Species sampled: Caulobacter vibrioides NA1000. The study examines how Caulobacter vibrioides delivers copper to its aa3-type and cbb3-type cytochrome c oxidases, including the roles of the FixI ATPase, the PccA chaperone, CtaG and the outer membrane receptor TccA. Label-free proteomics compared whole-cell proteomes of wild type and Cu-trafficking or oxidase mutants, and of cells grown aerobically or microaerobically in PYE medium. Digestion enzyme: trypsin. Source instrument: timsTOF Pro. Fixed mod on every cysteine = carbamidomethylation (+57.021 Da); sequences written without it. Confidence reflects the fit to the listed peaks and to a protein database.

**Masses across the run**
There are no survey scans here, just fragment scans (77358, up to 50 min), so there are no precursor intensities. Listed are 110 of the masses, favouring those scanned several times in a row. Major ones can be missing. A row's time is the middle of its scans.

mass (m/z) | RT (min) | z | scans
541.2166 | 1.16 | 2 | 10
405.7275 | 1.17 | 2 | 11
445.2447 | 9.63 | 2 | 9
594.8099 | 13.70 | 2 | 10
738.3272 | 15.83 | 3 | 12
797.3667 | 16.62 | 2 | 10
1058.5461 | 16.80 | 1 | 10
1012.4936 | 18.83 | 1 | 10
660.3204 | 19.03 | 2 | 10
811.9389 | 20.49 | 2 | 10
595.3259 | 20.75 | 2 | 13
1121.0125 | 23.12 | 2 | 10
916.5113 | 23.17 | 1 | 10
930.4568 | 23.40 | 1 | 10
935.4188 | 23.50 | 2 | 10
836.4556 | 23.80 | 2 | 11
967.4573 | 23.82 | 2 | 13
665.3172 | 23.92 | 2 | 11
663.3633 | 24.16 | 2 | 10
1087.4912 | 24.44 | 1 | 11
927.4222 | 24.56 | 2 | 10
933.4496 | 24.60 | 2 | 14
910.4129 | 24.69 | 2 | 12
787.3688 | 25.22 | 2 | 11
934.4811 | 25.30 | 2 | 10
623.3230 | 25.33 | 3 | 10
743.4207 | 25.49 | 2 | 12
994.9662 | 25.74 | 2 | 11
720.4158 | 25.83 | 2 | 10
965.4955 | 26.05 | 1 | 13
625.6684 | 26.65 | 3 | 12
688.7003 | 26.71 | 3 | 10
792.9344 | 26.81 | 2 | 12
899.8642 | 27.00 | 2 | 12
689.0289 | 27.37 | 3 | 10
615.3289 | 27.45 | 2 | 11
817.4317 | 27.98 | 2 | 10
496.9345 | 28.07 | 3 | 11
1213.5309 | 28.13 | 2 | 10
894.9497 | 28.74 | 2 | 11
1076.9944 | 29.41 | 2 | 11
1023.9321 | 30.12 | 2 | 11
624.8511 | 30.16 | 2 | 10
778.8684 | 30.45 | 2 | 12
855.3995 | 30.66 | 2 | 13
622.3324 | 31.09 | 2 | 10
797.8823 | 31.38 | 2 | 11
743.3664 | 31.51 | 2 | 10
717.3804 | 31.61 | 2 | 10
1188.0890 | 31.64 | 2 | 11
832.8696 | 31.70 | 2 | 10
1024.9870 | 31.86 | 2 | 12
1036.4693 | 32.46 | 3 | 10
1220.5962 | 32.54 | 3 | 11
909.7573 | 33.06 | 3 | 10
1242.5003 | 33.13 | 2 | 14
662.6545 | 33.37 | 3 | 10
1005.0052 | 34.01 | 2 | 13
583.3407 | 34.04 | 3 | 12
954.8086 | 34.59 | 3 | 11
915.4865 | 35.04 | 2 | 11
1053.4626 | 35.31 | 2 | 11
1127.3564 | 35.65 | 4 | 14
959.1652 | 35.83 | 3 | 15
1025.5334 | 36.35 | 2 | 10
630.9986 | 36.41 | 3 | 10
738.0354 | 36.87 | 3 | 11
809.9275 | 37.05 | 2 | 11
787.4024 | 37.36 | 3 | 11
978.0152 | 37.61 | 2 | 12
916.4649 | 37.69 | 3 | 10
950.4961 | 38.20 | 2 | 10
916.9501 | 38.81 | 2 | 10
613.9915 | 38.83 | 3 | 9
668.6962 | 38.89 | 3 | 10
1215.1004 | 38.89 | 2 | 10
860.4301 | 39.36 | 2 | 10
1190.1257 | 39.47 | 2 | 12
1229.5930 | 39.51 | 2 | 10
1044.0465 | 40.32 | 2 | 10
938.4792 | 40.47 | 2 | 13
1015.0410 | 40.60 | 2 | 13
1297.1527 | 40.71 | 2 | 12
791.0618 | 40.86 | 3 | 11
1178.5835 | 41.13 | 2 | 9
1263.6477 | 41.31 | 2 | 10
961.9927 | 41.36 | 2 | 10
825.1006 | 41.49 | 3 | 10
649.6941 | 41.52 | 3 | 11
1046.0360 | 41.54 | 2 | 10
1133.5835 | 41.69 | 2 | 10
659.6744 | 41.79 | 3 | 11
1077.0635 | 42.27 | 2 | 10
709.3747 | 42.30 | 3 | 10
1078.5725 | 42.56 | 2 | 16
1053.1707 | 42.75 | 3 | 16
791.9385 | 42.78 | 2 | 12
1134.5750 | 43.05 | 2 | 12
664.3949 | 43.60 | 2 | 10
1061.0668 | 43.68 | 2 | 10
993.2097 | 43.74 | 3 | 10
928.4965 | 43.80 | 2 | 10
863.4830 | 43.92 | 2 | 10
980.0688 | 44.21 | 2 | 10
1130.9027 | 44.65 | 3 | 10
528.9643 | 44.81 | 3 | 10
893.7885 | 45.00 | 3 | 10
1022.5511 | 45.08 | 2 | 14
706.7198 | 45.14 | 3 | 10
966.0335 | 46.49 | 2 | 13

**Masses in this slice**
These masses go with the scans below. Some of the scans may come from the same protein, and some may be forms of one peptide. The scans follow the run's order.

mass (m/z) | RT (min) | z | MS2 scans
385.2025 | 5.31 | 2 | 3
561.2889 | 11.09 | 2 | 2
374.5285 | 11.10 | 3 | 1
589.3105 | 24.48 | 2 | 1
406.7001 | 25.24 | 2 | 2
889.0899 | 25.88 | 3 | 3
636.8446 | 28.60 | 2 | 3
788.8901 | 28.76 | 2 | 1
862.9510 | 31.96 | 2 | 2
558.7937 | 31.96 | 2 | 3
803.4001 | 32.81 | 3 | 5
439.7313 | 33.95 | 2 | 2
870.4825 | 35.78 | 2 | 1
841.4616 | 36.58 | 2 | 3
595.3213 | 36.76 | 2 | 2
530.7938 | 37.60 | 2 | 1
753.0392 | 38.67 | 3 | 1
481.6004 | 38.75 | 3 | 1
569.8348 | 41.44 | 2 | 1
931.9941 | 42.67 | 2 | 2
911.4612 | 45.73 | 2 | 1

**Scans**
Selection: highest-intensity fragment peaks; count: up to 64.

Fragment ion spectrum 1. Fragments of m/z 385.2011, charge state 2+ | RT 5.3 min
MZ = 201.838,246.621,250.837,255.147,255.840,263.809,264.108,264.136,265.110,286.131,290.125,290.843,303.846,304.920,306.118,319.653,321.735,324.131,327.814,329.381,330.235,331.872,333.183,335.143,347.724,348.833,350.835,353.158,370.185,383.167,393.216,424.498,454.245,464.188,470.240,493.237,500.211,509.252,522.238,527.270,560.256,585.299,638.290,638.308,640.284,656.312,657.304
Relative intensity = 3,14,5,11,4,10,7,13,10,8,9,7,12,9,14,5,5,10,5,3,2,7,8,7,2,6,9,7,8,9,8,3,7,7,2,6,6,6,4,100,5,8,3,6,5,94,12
Annotation:
333.183 → y3 +SAR
470.240 → y4 +H
527.270 → y5 +G
264.136 → y5^2+
656.312 → y6 +E
509.252 → y5-H2O
638.308 → y6-H2O
319.653 → y6-H2O^2+
306.118 → internal EGH-H2O
324.131 → internal EGH
Putative peptide: IEGHSAR [98%]

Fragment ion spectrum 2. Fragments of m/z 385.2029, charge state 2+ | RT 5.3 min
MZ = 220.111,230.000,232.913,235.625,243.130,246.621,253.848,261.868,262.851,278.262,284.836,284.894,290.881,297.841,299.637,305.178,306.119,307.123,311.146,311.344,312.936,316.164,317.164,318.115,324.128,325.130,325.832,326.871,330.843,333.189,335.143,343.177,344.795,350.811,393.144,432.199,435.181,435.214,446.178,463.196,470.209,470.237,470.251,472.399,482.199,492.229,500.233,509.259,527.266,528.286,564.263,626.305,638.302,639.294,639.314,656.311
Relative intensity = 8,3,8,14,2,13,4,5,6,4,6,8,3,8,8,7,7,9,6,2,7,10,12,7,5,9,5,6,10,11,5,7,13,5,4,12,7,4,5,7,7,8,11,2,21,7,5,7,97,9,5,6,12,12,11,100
The same precursor as scan 1 and at about the same time. Shared peaks include scan 1's y3, y4, y5 and y6.
Annotation:
333.189 → y3 +SAR
470.251 → y4 +H
235.625 → y4^2+
527.266 → y5 +G
656.311 → y6 +E
243.130 → b2 +IE
316.164 → y3-NH3
509.259 → y5-H2O
638.302 → y6-H2O
639.294 → y6-NH3
306.119 → internal EGH-H2O
324.128 → internal EGH
Putative peptide: IEGHSAR [95%]

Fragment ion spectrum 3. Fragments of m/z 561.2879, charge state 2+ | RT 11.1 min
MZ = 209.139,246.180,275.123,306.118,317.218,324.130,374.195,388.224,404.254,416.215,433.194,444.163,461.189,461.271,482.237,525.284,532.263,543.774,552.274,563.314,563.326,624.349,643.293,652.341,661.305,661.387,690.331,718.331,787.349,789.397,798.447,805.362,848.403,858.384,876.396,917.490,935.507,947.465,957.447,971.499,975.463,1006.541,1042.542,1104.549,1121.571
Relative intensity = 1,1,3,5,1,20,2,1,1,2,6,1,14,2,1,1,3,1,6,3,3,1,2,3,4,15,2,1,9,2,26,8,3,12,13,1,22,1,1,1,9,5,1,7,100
Annotation:
246.180 → y2 +VK
317.218 → y3 +A
404.254 → y4 +S
461.271 → y5 +G
661.387 → y7 +VT
798.447 → y8 +H
935.507 → y9 +H
1006.541 → y10 +A
324.130 → b3 +DAH
461.189 → b4 +H
661.305 → b6 +VT
718.331 → b7 +G
805.362 → b8 +S
876.396 → b9 +A
975.463 → b10 +V
917.490 → y9-H2O
306.118 → b3-H2O
643.293 → b6-H2O
787.349 → b8-H2O
858.384 → b9-H2O
957.447 → b10-H2O
433.194 → a4
690.331 → a7
848.403 → a9
947.465 → a10
1121.571 → p
275.123 → internal HH
374.195 → internal HHV
Putative peptide: DAHHVTGSAVK [99%]

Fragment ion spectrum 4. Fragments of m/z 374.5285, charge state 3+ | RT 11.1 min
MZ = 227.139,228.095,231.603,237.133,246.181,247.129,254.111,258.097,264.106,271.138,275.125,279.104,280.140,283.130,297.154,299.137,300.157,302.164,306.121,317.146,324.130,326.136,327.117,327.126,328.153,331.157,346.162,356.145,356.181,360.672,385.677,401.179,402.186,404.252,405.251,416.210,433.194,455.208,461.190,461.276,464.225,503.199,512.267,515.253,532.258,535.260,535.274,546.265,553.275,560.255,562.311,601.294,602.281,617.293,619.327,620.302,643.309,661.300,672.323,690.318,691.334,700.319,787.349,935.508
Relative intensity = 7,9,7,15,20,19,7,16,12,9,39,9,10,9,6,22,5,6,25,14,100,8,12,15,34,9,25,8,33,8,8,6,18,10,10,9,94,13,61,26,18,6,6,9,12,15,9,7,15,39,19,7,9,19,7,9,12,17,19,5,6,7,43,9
Same neutral mass as scan 3, in a different charge state and at about the same time. Shared peaks include scan 3's b3, b4, b6, y2, y4, y5 and y9.
Annotation:
246.181 → y2 +VK
404.252 → y4 +SA
461.276 → y5 +G
562.311 → y6 +T
935.508 → y9 +HHV
324.130 → b3 +DAH
461.190 → b4 +H
560.255 → b5 +V
661.300 → b6 +T
331.157 → b6^2+
306.121 → b3-H2O
700.319 → b7-H2O
787.349 → b8-H2O
433.194 → a4
317.146 → internal TGSA
346.162 → internal AHH
Putative peptide: DAHHVTGSAVK [99%]

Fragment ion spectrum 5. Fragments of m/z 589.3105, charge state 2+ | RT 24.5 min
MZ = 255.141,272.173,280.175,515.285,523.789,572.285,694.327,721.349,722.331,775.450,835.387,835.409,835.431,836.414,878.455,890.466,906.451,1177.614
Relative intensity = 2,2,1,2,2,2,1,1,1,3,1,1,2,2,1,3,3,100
Annotation:
272.173 → y2 +PR
775.450 → y7
890.466 → y8 +D
523.789 → y9^2+ +R
722.331 → b6
835.409 → b7 +L
906.451 → b8 +A
255.141 → y2-NH3
515.285 → y9-NH3^2+
878.455 → a8
1177.614 → p
Putative peptide: MRDGYVLAPR [90%]

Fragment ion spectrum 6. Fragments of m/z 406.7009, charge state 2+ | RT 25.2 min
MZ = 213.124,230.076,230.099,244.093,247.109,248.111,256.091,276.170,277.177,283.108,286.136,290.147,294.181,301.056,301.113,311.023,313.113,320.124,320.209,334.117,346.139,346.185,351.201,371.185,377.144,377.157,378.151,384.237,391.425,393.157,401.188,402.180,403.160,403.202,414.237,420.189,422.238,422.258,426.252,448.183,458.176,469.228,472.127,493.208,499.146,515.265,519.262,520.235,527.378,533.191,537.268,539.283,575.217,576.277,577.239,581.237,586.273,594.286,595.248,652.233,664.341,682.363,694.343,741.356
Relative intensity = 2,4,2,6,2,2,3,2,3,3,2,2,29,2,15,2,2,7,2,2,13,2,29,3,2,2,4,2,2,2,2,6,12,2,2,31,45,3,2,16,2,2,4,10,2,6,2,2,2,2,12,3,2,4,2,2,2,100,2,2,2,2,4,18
Annotation:
294.181 → y2 +FK
351.201 → y3 +G
422.238 → y4 +A
537.268 → y5 +D
594.286 → y6 +G
741.356 → y7 +F
371.185 → y7^2+
276.170 → y2-H2O
519.262 → y5-H2O
520.235 → y5-NH3
576.277 → y6-H2O
244.093 → internal GDA
301.113 → internal GDAG
320.124 → internal FGD
Putative peptide: AFGDAGFK [99%]

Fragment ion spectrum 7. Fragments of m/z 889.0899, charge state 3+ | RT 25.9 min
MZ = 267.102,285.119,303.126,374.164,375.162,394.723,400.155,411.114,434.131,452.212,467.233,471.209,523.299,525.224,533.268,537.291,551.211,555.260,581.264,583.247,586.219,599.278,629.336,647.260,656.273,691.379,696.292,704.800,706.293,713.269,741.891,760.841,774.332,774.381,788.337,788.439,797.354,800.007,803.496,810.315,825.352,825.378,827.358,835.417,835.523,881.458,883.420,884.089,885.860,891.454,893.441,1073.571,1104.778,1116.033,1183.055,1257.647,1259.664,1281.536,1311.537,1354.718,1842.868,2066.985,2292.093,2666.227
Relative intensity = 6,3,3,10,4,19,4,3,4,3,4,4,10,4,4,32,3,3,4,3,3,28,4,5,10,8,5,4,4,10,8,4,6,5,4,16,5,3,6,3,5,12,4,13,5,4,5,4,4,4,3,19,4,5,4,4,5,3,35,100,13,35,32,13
Annotation:
523.299 → y5
691.379 → y7 +PA
788.439 → y8 +P
394.723 → y8^2+
1073.571 → y11 +PST
537.291 → y11^2+
1257.647 → y13 +PS
629.336 → y13^2+
1354.718 → y14 +P
741.891 → y15^2+ +Q
2066.985 → y21
2292.093 → y23 +PQ
303.126 → b3 +TNS
374.164 → b4 +A
599.278 → b6 +PQ
825.378 → b8 +PE
1311.537 → b13
285.119 → b3-H2O
581.264 → b6-H2O
883.420 → p-NH3^3+
452.212 → internal PQPE
Putative peptide: TNSAPQPEGDADQPPSPSTPPAGPPPR [90%]

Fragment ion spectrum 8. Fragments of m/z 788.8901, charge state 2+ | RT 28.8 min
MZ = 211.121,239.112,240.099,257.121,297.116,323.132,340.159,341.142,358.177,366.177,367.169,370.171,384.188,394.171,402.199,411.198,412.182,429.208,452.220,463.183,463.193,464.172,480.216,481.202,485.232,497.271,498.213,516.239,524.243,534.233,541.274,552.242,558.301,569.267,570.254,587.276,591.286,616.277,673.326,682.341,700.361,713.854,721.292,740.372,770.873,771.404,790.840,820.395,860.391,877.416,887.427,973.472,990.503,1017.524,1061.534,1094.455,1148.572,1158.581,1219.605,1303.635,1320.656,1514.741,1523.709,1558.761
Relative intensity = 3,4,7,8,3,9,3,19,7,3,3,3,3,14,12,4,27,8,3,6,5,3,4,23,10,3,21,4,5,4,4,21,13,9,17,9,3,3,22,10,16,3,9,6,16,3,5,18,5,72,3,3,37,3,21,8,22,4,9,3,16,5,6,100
Annotation:
402.199 → y4
558.301 → y5 +R
673.326 → y6 +D
820.395 → y7 +F
877.416 → y8 +G
990.503 → y9 +L
1061.534 → y10 +A
1148.572 → y11 +S
1219.605 → y12 +A
1320.656 → y13 +T
257.121 → b2 +QQ
358.177 → b3 +T
429.208 → b4 +A
516.239 → b5 +S
587.276 → b6 +A
700.361 → b7 +L
384.188 → y4-H2O
541.274 → y5-NH3
860.391 → y8-NH3
973.472 → y9-NH3
1303.635 → y13-NH3
239.112 → b2-H2O
240.099 → b2-NH3
340.159 → b3-H2O
341.142 → b3-NH3
411.198 → b4-H2O
412.182 → b4-NH3
569.267 → b6-H2O
570.254 → b6-NH3
682.341 → b7-H2O
887.427 → b9-NH3
713.854 → b14-H2O^2+
Putative peptide: QQTASALGFDRPTAN [99%]

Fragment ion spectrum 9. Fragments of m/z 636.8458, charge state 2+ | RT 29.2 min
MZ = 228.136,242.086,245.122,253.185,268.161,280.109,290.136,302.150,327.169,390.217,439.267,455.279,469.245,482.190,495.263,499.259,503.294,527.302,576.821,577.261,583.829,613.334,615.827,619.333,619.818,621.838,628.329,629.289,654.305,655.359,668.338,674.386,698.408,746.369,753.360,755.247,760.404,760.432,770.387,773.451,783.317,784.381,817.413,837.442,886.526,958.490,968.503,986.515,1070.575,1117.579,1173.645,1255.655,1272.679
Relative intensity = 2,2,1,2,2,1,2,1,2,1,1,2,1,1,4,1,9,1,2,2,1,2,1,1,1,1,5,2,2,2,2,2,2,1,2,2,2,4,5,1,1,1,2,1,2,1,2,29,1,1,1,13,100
Annotation:
390.217 → y4
503.294 → y5 +L
746.369 → y7 +QD
817.413 → y8 +A
527.302 → b4
655.359 → b5 +Q
770.387 → b6 +D
245.122 → y2-NH3
302.150 → y3-NH3
753.360 → b6-NH3
469.245 → b8-NH3^2+
628.329 → p-NH3^2+
Putative peptide: RLWAQDLAGSR [90%]

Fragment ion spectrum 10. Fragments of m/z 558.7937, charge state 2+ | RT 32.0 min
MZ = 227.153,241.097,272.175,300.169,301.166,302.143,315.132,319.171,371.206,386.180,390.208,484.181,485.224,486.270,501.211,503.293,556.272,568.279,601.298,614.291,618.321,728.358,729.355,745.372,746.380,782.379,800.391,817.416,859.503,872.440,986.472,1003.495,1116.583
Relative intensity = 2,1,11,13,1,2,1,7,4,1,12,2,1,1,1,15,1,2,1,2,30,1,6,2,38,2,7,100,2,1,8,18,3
Against scan 9, the neutral mass is about 156.10 Da lighter. Recurring here: that scan's y4, y5, y7 and y8. Shifted by that mass: scan 9's b4 to 371.206 (b3 here), b6 to 614.291 (b5 here).
Annotation:
319.171 → y3 +GSR
390.208 → y4 +A
503.293 → y5 +L
618.321 → y6 +D
746.380 → y7 +Q
817.416 → y8 +A
1003.495 → y9 +W
300.169 → b2 +LW
371.206 → b3 +A
614.291 → b5 +QD
301.166 → y3-H2O
302.143 → y3-NH3
486.270 → y5-NH3
601.298 → y6-NH3
728.358 → y7-H2O
729.355 → y7-NH3
800.391 → y8-NH3
986.472 → y9-NH3
272.175 → a2
1116.583 → p
315.132 → internal AQD
386.180 → internal WAQ
501.211 → internal WAQD
Putative peptide: LWAQDLAGSR [99%]

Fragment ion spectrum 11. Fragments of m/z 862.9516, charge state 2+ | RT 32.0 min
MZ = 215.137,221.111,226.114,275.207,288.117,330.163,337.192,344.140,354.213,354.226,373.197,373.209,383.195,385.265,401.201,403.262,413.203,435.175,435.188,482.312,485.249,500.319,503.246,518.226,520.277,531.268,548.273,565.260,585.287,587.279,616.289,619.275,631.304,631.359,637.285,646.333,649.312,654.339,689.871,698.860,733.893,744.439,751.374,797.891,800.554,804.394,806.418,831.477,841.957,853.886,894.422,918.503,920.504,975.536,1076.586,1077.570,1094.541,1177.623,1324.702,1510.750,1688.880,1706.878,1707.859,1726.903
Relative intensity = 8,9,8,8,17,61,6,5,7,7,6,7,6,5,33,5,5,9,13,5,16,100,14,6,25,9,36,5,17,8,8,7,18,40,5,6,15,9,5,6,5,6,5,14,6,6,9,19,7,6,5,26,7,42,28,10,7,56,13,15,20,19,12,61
Annotation:
275.207 → y2 +KK
403.262 → y3 +Q
500.319 → y4 +P
631.359 → y5 +M
744.439 → y6 +I
831.477 → y7 +S
918.503 → y8 +S
975.536 → y9 +G
1076.586 → y10 +T
1177.623 → y11 +T
1324.702 → y12 +F
1510.750 → y14 +DA
806.418 → y15^2+ +T
215.137 → b2 +LT
330.163 → b3 +D
401.201 → b4 +A
548.273 → b5 +F
649.312 → b6 +T
894.422 → b9 +TGS
1094.541 → b11 +SI
482.312 → y4-H2O
654.339 → y12-NH3^2+
797.891 → y15-NH3^2+
383.195 → b4-H2O
631.304 → b6-H2O
373.209 → a4
520.277 → a5
288.117 → internal TDA
354.213 → internal PQK
435.188 → internal TDAF
Putative peptide: LTDAFTTGSSIMPQKK [99%]

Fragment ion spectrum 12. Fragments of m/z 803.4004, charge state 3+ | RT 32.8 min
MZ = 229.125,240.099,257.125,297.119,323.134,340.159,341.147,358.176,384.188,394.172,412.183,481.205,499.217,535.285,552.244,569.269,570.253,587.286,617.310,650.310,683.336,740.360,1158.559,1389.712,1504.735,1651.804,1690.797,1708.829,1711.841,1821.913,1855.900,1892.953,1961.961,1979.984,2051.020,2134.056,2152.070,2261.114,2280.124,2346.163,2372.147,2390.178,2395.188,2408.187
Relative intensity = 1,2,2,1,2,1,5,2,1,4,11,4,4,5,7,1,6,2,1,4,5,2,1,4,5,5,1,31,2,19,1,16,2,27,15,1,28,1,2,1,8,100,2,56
Against scan 8, the neutral mass is about 831.41 Da heavier. Recurring here: that scan's b2, b3 and b6. Shifted by that mass: scan 8's y5 to 1389.712 (y13 here), y6 to 1504.735 (y14 here), y7 to 1651.804 (y15 here), y8 to 1708.829 (y16 here), y9 to 1821.913 (y17 here).
Annotation:
535.285 → y5
650.310 → y6 +D
617.310 → y12^2+
1389.712 → y13 +R
1504.735 → y14 +D
1651.804 → y15 +F
1708.829 → y16 +G
1821.913 → y17 +L
1892.953 → y18 +A
1979.984 → y19 +S
2051.020 → y20 +A
2152.070 → y21 +T
2280.124 → y22 +Q
257.125 → b2 +QQ
358.176 → b3 +T
587.286 → b6 +ASA
1961.961 → y19-H2O
2134.056 → y21-H2O
240.099 → b2-NH3
340.159 → b3-H2O
341.147 → b3-NH3
412.183 → b4-NH3
499.217 → b5-NH3
569.269 → b6-H2O
570.253 → b6-NH3
683.336 → b7-NH3
740.360 → b8-NH3
1158.559 → b11-NH3
1855.900 → b18-H2O
2408.187 → p
384.188 → internal PTAN
Putative peptide: QQTASALGFDRPTANSLDSVSSR [99%]

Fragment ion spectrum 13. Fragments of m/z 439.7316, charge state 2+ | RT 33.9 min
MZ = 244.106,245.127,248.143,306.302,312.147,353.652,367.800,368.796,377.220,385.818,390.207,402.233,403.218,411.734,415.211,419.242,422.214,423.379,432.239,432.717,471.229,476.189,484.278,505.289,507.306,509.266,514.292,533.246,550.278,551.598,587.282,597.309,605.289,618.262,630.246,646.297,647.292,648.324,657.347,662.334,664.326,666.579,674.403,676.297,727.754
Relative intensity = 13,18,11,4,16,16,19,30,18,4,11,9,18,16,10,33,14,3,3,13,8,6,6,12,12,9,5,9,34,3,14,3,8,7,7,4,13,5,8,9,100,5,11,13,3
Annotation:
419.242 → y3 +PFR
550.278 → y4 +M
664.326 → y5 +N
533.246 → y4-NH3
647.292 → y5-NH3
Putative peptide: TLNMPFR [95%]

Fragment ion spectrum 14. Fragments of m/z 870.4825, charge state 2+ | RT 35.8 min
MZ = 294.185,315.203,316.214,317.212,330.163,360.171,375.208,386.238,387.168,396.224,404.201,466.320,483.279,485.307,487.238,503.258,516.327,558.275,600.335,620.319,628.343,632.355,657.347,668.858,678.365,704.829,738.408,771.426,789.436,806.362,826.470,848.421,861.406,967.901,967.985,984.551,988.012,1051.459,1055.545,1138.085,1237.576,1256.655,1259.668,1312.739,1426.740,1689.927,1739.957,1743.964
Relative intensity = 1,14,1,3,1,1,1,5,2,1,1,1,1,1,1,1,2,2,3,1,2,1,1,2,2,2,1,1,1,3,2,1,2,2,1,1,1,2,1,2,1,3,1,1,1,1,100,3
Annotation:
315.203 → y3 +PAK
386.238 → y4 +A
485.307 → y5 +V
600.335 → y6 +D
984.551 → y9 +RLD
330.163 → b3 +TVE
558.275 → b5 +VE
657.347 → b6 +V
738.408 → b7-H2O
668.858 → b12-H2O^2+
1739.957 → p
Putative peptide: TVEVEVVRLDDVAPAK [99%]

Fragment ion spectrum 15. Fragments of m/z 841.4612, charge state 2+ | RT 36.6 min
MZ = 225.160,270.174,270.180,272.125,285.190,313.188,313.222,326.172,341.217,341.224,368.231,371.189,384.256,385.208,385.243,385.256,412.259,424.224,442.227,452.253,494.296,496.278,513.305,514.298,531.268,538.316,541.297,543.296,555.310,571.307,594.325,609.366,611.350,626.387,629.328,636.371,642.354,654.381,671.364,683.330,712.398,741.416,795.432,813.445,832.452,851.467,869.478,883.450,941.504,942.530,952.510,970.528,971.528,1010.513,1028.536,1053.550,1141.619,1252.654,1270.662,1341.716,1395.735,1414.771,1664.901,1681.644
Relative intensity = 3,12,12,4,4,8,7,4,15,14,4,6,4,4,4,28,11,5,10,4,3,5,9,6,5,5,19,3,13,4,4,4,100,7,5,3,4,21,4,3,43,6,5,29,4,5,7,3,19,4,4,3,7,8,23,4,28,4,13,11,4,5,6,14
Annotation:
385.256 → y3 +PIR
514.298 → y4 +E
611.350 → y5 +P
712.398 → y6 +T
813.445 → y7 +T
941.504 → y8 +Q
1028.536 → y9 +S
1141.619 → y10 +L
571.307 → y10^2+
1270.662 → y11 +E
1341.716 → y12 +A
270.180 → b3 +GLV
341.217 → b4 +A
412.259 → b5 +A
541.297 → b6 +E
654.381 → b7 +L
741.416 → b8 +S
869.478 → b9 +Q
970.528 → b10 +T
368.231 → y3-NH3
594.325 → y5-NH3
795.432 → y7-H2O
1010.513 → y9-H2O
1252.654 → y11-H2O
636.371 → b7-H2O
851.467 → b9-H2O
952.510 → b10-H2O
1053.550 → b11-H2O
313.222 → a4
513.305 → a6
626.387 → a7
942.530 → a10
832.452 → p-H2O^2+
272.125 → internal AAE
371.189 → internal VAAE
385.208 → internal AAEL
Putative peptide: GLVAAELSQTTPEPIR [99%]

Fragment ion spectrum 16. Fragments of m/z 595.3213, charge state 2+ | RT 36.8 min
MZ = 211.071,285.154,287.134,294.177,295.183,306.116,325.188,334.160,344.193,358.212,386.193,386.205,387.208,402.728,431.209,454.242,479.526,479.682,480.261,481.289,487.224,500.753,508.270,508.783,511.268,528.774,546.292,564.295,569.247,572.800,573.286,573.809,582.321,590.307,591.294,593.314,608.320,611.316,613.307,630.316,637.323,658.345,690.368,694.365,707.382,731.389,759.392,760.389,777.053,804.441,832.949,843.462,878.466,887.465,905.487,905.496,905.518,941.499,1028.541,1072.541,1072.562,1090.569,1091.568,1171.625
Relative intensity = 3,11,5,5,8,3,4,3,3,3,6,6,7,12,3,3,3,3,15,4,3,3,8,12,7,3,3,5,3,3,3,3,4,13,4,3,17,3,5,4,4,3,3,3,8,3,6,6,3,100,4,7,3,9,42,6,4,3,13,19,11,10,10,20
Annotation:
294.177 → y2 +FK
480.261 → y3 +W
608.320 → y4 +Q
707.382 → y5 +V
804.441 → y6 +P
402.728 → y6^2+
905.487 → y7 +T
1090.569 → y9 +GQ
285.154 → b3 +VGQ
386.205 → b4 +T
582.321 → b6 +PV
590.307 → y4-H2O
591.294 → y4-NH3
690.368 → y5-NH3
887.465 → y7-H2O
508.270 → y8-H2O^2+
1072.562 → y9-H2O
878.466 → b8-H2O
358.212 → a4
287.134 → internal GQT
325.188 → internal PVQ
511.268 → internal PVQW
1091.568 → y9 13C
Putative peptide: VGQTPVQWFK [99%]

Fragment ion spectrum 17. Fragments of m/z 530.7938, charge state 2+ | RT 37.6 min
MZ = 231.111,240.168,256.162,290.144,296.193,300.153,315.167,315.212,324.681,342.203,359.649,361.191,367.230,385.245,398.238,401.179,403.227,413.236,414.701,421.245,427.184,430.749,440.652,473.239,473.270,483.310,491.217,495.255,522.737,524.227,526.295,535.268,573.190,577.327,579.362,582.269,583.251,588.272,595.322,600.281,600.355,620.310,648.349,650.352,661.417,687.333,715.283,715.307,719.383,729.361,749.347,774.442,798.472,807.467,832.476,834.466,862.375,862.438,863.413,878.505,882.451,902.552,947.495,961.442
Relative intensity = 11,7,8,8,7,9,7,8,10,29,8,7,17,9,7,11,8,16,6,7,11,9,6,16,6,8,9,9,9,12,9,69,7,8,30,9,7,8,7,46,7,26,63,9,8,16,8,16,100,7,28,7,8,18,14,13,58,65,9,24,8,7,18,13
Annotation:
535.268 → y5
648.349 → y6 +I
324.681 → y6^2+
719.383 → y7 +A
832.476 → y8 +L
947.495 → y9 +D
342.203 → b3 +LDL
413.236 → b4 +A
385.245 → a4
Putative peptide: LDLAISAAMR [99%]
Probably co-isolated: SIIEFYYK, 2+, precursor 531.78. Ions: y3 473.239, y4 620.310, y5 749.347, y6 862.438

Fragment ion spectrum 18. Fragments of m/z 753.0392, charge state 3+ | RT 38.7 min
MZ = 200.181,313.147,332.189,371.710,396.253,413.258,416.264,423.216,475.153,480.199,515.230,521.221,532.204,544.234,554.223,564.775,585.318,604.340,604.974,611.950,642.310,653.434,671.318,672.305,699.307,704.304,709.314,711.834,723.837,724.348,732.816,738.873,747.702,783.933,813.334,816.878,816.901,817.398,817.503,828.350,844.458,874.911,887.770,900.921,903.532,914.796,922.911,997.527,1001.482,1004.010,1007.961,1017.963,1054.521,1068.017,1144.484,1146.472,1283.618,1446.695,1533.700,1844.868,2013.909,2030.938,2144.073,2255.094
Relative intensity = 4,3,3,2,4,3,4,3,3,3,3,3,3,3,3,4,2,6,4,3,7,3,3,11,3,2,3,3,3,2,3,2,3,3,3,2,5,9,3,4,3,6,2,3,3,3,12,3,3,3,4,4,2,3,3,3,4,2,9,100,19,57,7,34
Annotation:
604.340 → y6
1283.618 → y11
642.310 → y11^2+
1446.695 → y12 +Y
723.837 → y12^2+
1533.700 → y13 +S
816.901 → y14^2+ +V
1844.868 → y16 +PD
2030.938 → y17 +W
413.258 → b3 +LLW
564.775 → y10-H2O^2+
2013.909 → y17-NH3
699.307 → internal PDVSYH
817.398 → y14^2+ 13C
Putative peptide: LLWPDVSYHEFEHGGTTLR [90%]

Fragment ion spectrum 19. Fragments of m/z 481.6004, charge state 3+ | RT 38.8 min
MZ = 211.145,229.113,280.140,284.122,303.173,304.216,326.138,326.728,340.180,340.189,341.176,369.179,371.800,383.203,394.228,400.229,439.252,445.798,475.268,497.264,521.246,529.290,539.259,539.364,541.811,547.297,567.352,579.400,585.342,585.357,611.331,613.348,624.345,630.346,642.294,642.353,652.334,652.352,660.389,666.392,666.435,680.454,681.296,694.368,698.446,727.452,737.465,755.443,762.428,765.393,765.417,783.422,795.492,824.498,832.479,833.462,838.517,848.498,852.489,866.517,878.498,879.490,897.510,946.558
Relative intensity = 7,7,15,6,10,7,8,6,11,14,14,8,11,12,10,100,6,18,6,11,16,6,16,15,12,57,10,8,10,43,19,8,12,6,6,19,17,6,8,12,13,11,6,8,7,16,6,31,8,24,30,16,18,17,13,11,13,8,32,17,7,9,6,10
Annotation:
303.173 → y3 +GAR
400.229 → y4 +P
547.297 → y5 +F
660.389 → y6 +L
832.479 → y8 +AT
541.811 → y10^2+ +HL
611.331 → b6
783.422 → b8 +AT
383.203 → y4-NH3
765.393 → b8-H2O
878.498 → b9-H2O
280.140 → internal AAH
Putative peptide: AFAAHLATLFPGAR [90%]

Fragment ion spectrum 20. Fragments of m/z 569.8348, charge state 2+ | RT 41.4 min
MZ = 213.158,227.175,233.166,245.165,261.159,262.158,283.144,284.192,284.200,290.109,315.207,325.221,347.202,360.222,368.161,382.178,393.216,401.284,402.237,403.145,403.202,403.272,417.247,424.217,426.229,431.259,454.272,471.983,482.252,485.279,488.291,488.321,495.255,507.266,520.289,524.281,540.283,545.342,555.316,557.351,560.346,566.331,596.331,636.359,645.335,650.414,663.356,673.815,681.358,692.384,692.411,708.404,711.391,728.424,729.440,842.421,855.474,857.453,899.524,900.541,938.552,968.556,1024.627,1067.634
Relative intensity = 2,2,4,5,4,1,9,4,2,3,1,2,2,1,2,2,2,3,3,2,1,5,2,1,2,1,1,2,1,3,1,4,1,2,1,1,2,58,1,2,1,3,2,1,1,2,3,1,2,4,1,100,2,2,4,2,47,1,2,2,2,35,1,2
Annotation:
401.284 → y3 +ILR
488.321 → y4 +S
545.342 → y5 +G
708.404 → y6 +Y
855.474 → y7 +F
968.556 → y8 +L
1067.634 → y9 +V
284.200 → b3 +AVL
431.259 → b4 +F
403.272 → a4
213.158 → internal VL
227.175 → internal IL
233.166 → internal LF-CO
261.159 → internal LF
368.161 → internal FYG
Putative peptide: AVLFYGSILR [99%]

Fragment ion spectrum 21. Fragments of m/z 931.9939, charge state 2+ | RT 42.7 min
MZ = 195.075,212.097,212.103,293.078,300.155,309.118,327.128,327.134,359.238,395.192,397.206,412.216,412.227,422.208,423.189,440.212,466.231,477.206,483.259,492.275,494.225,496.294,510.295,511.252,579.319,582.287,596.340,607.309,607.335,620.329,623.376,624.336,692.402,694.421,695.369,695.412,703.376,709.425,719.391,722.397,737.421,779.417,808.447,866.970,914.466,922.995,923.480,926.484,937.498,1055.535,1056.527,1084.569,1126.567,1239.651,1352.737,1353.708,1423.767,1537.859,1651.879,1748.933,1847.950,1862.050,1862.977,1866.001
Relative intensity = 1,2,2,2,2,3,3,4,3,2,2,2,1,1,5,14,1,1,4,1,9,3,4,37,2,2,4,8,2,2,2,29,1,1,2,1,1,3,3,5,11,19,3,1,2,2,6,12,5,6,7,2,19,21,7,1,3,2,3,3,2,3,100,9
Annotation:
359.238 → y3 +LAR
496.294 → y4 +H
722.397 → y6 +PE
779.417 → y7 +G
926.484 → y8 +F
1055.535 → y9 +E
1126.567 → y10 +A
1239.651 → y11 +I
620.329 → y11^2+
1352.737 → y12 +I
1423.767 → y13 +A
1651.879 → y15 +DL
1748.933 → y16 +P
212.103 → b2 +NP
327.128 → b3 +D
440.212 → b4 +L
511.252 → b5 +A
624.336 → b6 +I
737.421 → b7 +I
937.498 → b9 +AE
1084.569 → b10 +F
607.335 → y5-H2O
703.376 → y13-H2O^2+
195.075 → b2-NH3
309.118 → b3-H2O
422.208 → b4-H2O
423.189 → b4-NH3
494.225 → b5-NH3
607.309 → b6-NH3
412.216 → a4
483.259 → a5
596.340 → a6
709.425 → a7
922.995 → p-H2O^2+
923.480 → p-NH3^2+
1862.977 → p
300.155 → internal DLA
397.206 → internal PDLA
510.295 → internal PDLAI
623.376 → internal PDLAII
Putative peptide: NPDLAIIAEFGPEHLAR [70%] or NPDLAILAEFGPEHLAR [30%]

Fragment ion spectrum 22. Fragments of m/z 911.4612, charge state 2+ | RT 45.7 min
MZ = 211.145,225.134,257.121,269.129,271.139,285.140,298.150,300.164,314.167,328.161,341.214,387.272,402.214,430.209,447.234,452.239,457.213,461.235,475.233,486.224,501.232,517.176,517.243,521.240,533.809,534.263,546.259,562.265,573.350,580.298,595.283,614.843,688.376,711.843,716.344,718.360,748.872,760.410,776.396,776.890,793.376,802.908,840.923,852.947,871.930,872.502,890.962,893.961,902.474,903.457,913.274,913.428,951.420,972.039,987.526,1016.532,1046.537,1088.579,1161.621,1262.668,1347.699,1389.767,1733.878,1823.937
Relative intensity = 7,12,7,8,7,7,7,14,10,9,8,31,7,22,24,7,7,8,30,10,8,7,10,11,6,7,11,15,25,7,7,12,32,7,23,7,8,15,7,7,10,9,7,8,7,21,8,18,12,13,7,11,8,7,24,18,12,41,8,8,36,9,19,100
Annotation:
387.272 → y3 +LVR
573.350 → y4 +W
688.376 → y5 +D
872.502 → y7 +LA
987.526 → y8 +D
1088.579 → y9 +T
580.298 → y10^2+ +A
1347.699 → y12 +ST
776.396 → y14^2+ +GF
271.139 → b4
328.161 → b5 +G
475.233 → b6 +F
562.265 → b7 +S
802.908 → y15-H2O^2+
1733.878 → y17-NH3
457.213 → b6-H2O
716.344 → b9-H2O
300.164 → a5
447.234 → a6
Putative peptide: AAGAGFSTATDLADWLVR [99%]

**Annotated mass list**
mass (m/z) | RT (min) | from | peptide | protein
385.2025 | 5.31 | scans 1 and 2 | IEGHSAR | Methyltransferase (A0A0H3C6D5)
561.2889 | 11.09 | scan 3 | DAHHVTGSAVK | argH
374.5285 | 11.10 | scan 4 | DAHHVTGSAVK | argH
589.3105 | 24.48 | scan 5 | MRDGYVLAPR | Methyltransferase (A0A0H3C6D5)
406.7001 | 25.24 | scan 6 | AFGDAGFK | Methyltransferase (A0A0H3C6D5)
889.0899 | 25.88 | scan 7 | TNSAPQPEGDADQPPSPSTPPAGPPPR | Methyltransferase (A0A0H3C6D5)
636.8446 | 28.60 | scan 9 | RLWAQDLAGSR | argH
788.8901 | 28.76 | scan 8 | QQTASALGFDRPTAN | argH
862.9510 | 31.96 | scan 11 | LTDAFTTGSSIMPQKK | argH
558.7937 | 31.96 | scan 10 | LWAQDLAGSR | argH
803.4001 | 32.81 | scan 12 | QQTASALGFDRPTANSLDSVSSR | argH
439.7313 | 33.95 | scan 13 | TLNMPFR | argH
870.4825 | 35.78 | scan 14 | TVEVEVVRLDDVAPAK | Methyltransferase (A0A0H3C6D5)
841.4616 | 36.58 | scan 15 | GLVAAELSQTTPEPIR | Cytosolic protein (A0A0H3C6T2)
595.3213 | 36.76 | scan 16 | VGQTPVQWFK | Methyltransferase (A0A0H3C6D5)
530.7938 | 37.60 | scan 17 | LDLAISAAMR | Methyltransferase (A0A0H3C6D5)
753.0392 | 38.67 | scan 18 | LLWPDVSYHEFEHGGTTLR | Cytosolic protein (A0A0H3C6T2)
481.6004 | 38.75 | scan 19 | AFAAHLATLFPGAR | Cytosolic protein (A0A0H3C6T2)
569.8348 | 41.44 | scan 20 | AVLFYGSILR | Cytosolic protein (A0A0H3C6T2)
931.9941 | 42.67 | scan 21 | NPDLAIIAEFGPEHLAR (I or L uncertain) | Methyltransferase (A0A0H3C6D5)
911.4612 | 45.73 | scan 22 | AAGAGFSTATDLADWLVR | argH

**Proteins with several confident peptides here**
- Scans 1, 2, 5, 6, 7, 14, 16, 17 and 21: 8 peptides of Methyltransferase (CCNA_01056, A0A0H3C6D5). These scans cover residues 6-42, 127-133, 185-194, 316-331 and 358-392 of its 435 residues.
- Scans 3, 4, 8, 9, 10, 11, 12, 13 and 22: 8 peptides of Argininosuccinate lyase (argH, Q9A683). These scans cover residues 26-36, 207-229, 266-281 and 356-391 of its 455 residues.
- Scans 15, 18, 19 and 20: 4 peptides of Cytosolic protein (CCNA_01219, A0A0H3C6T2). These scans cover residues 6-45 and 73-91 of its 293 residues.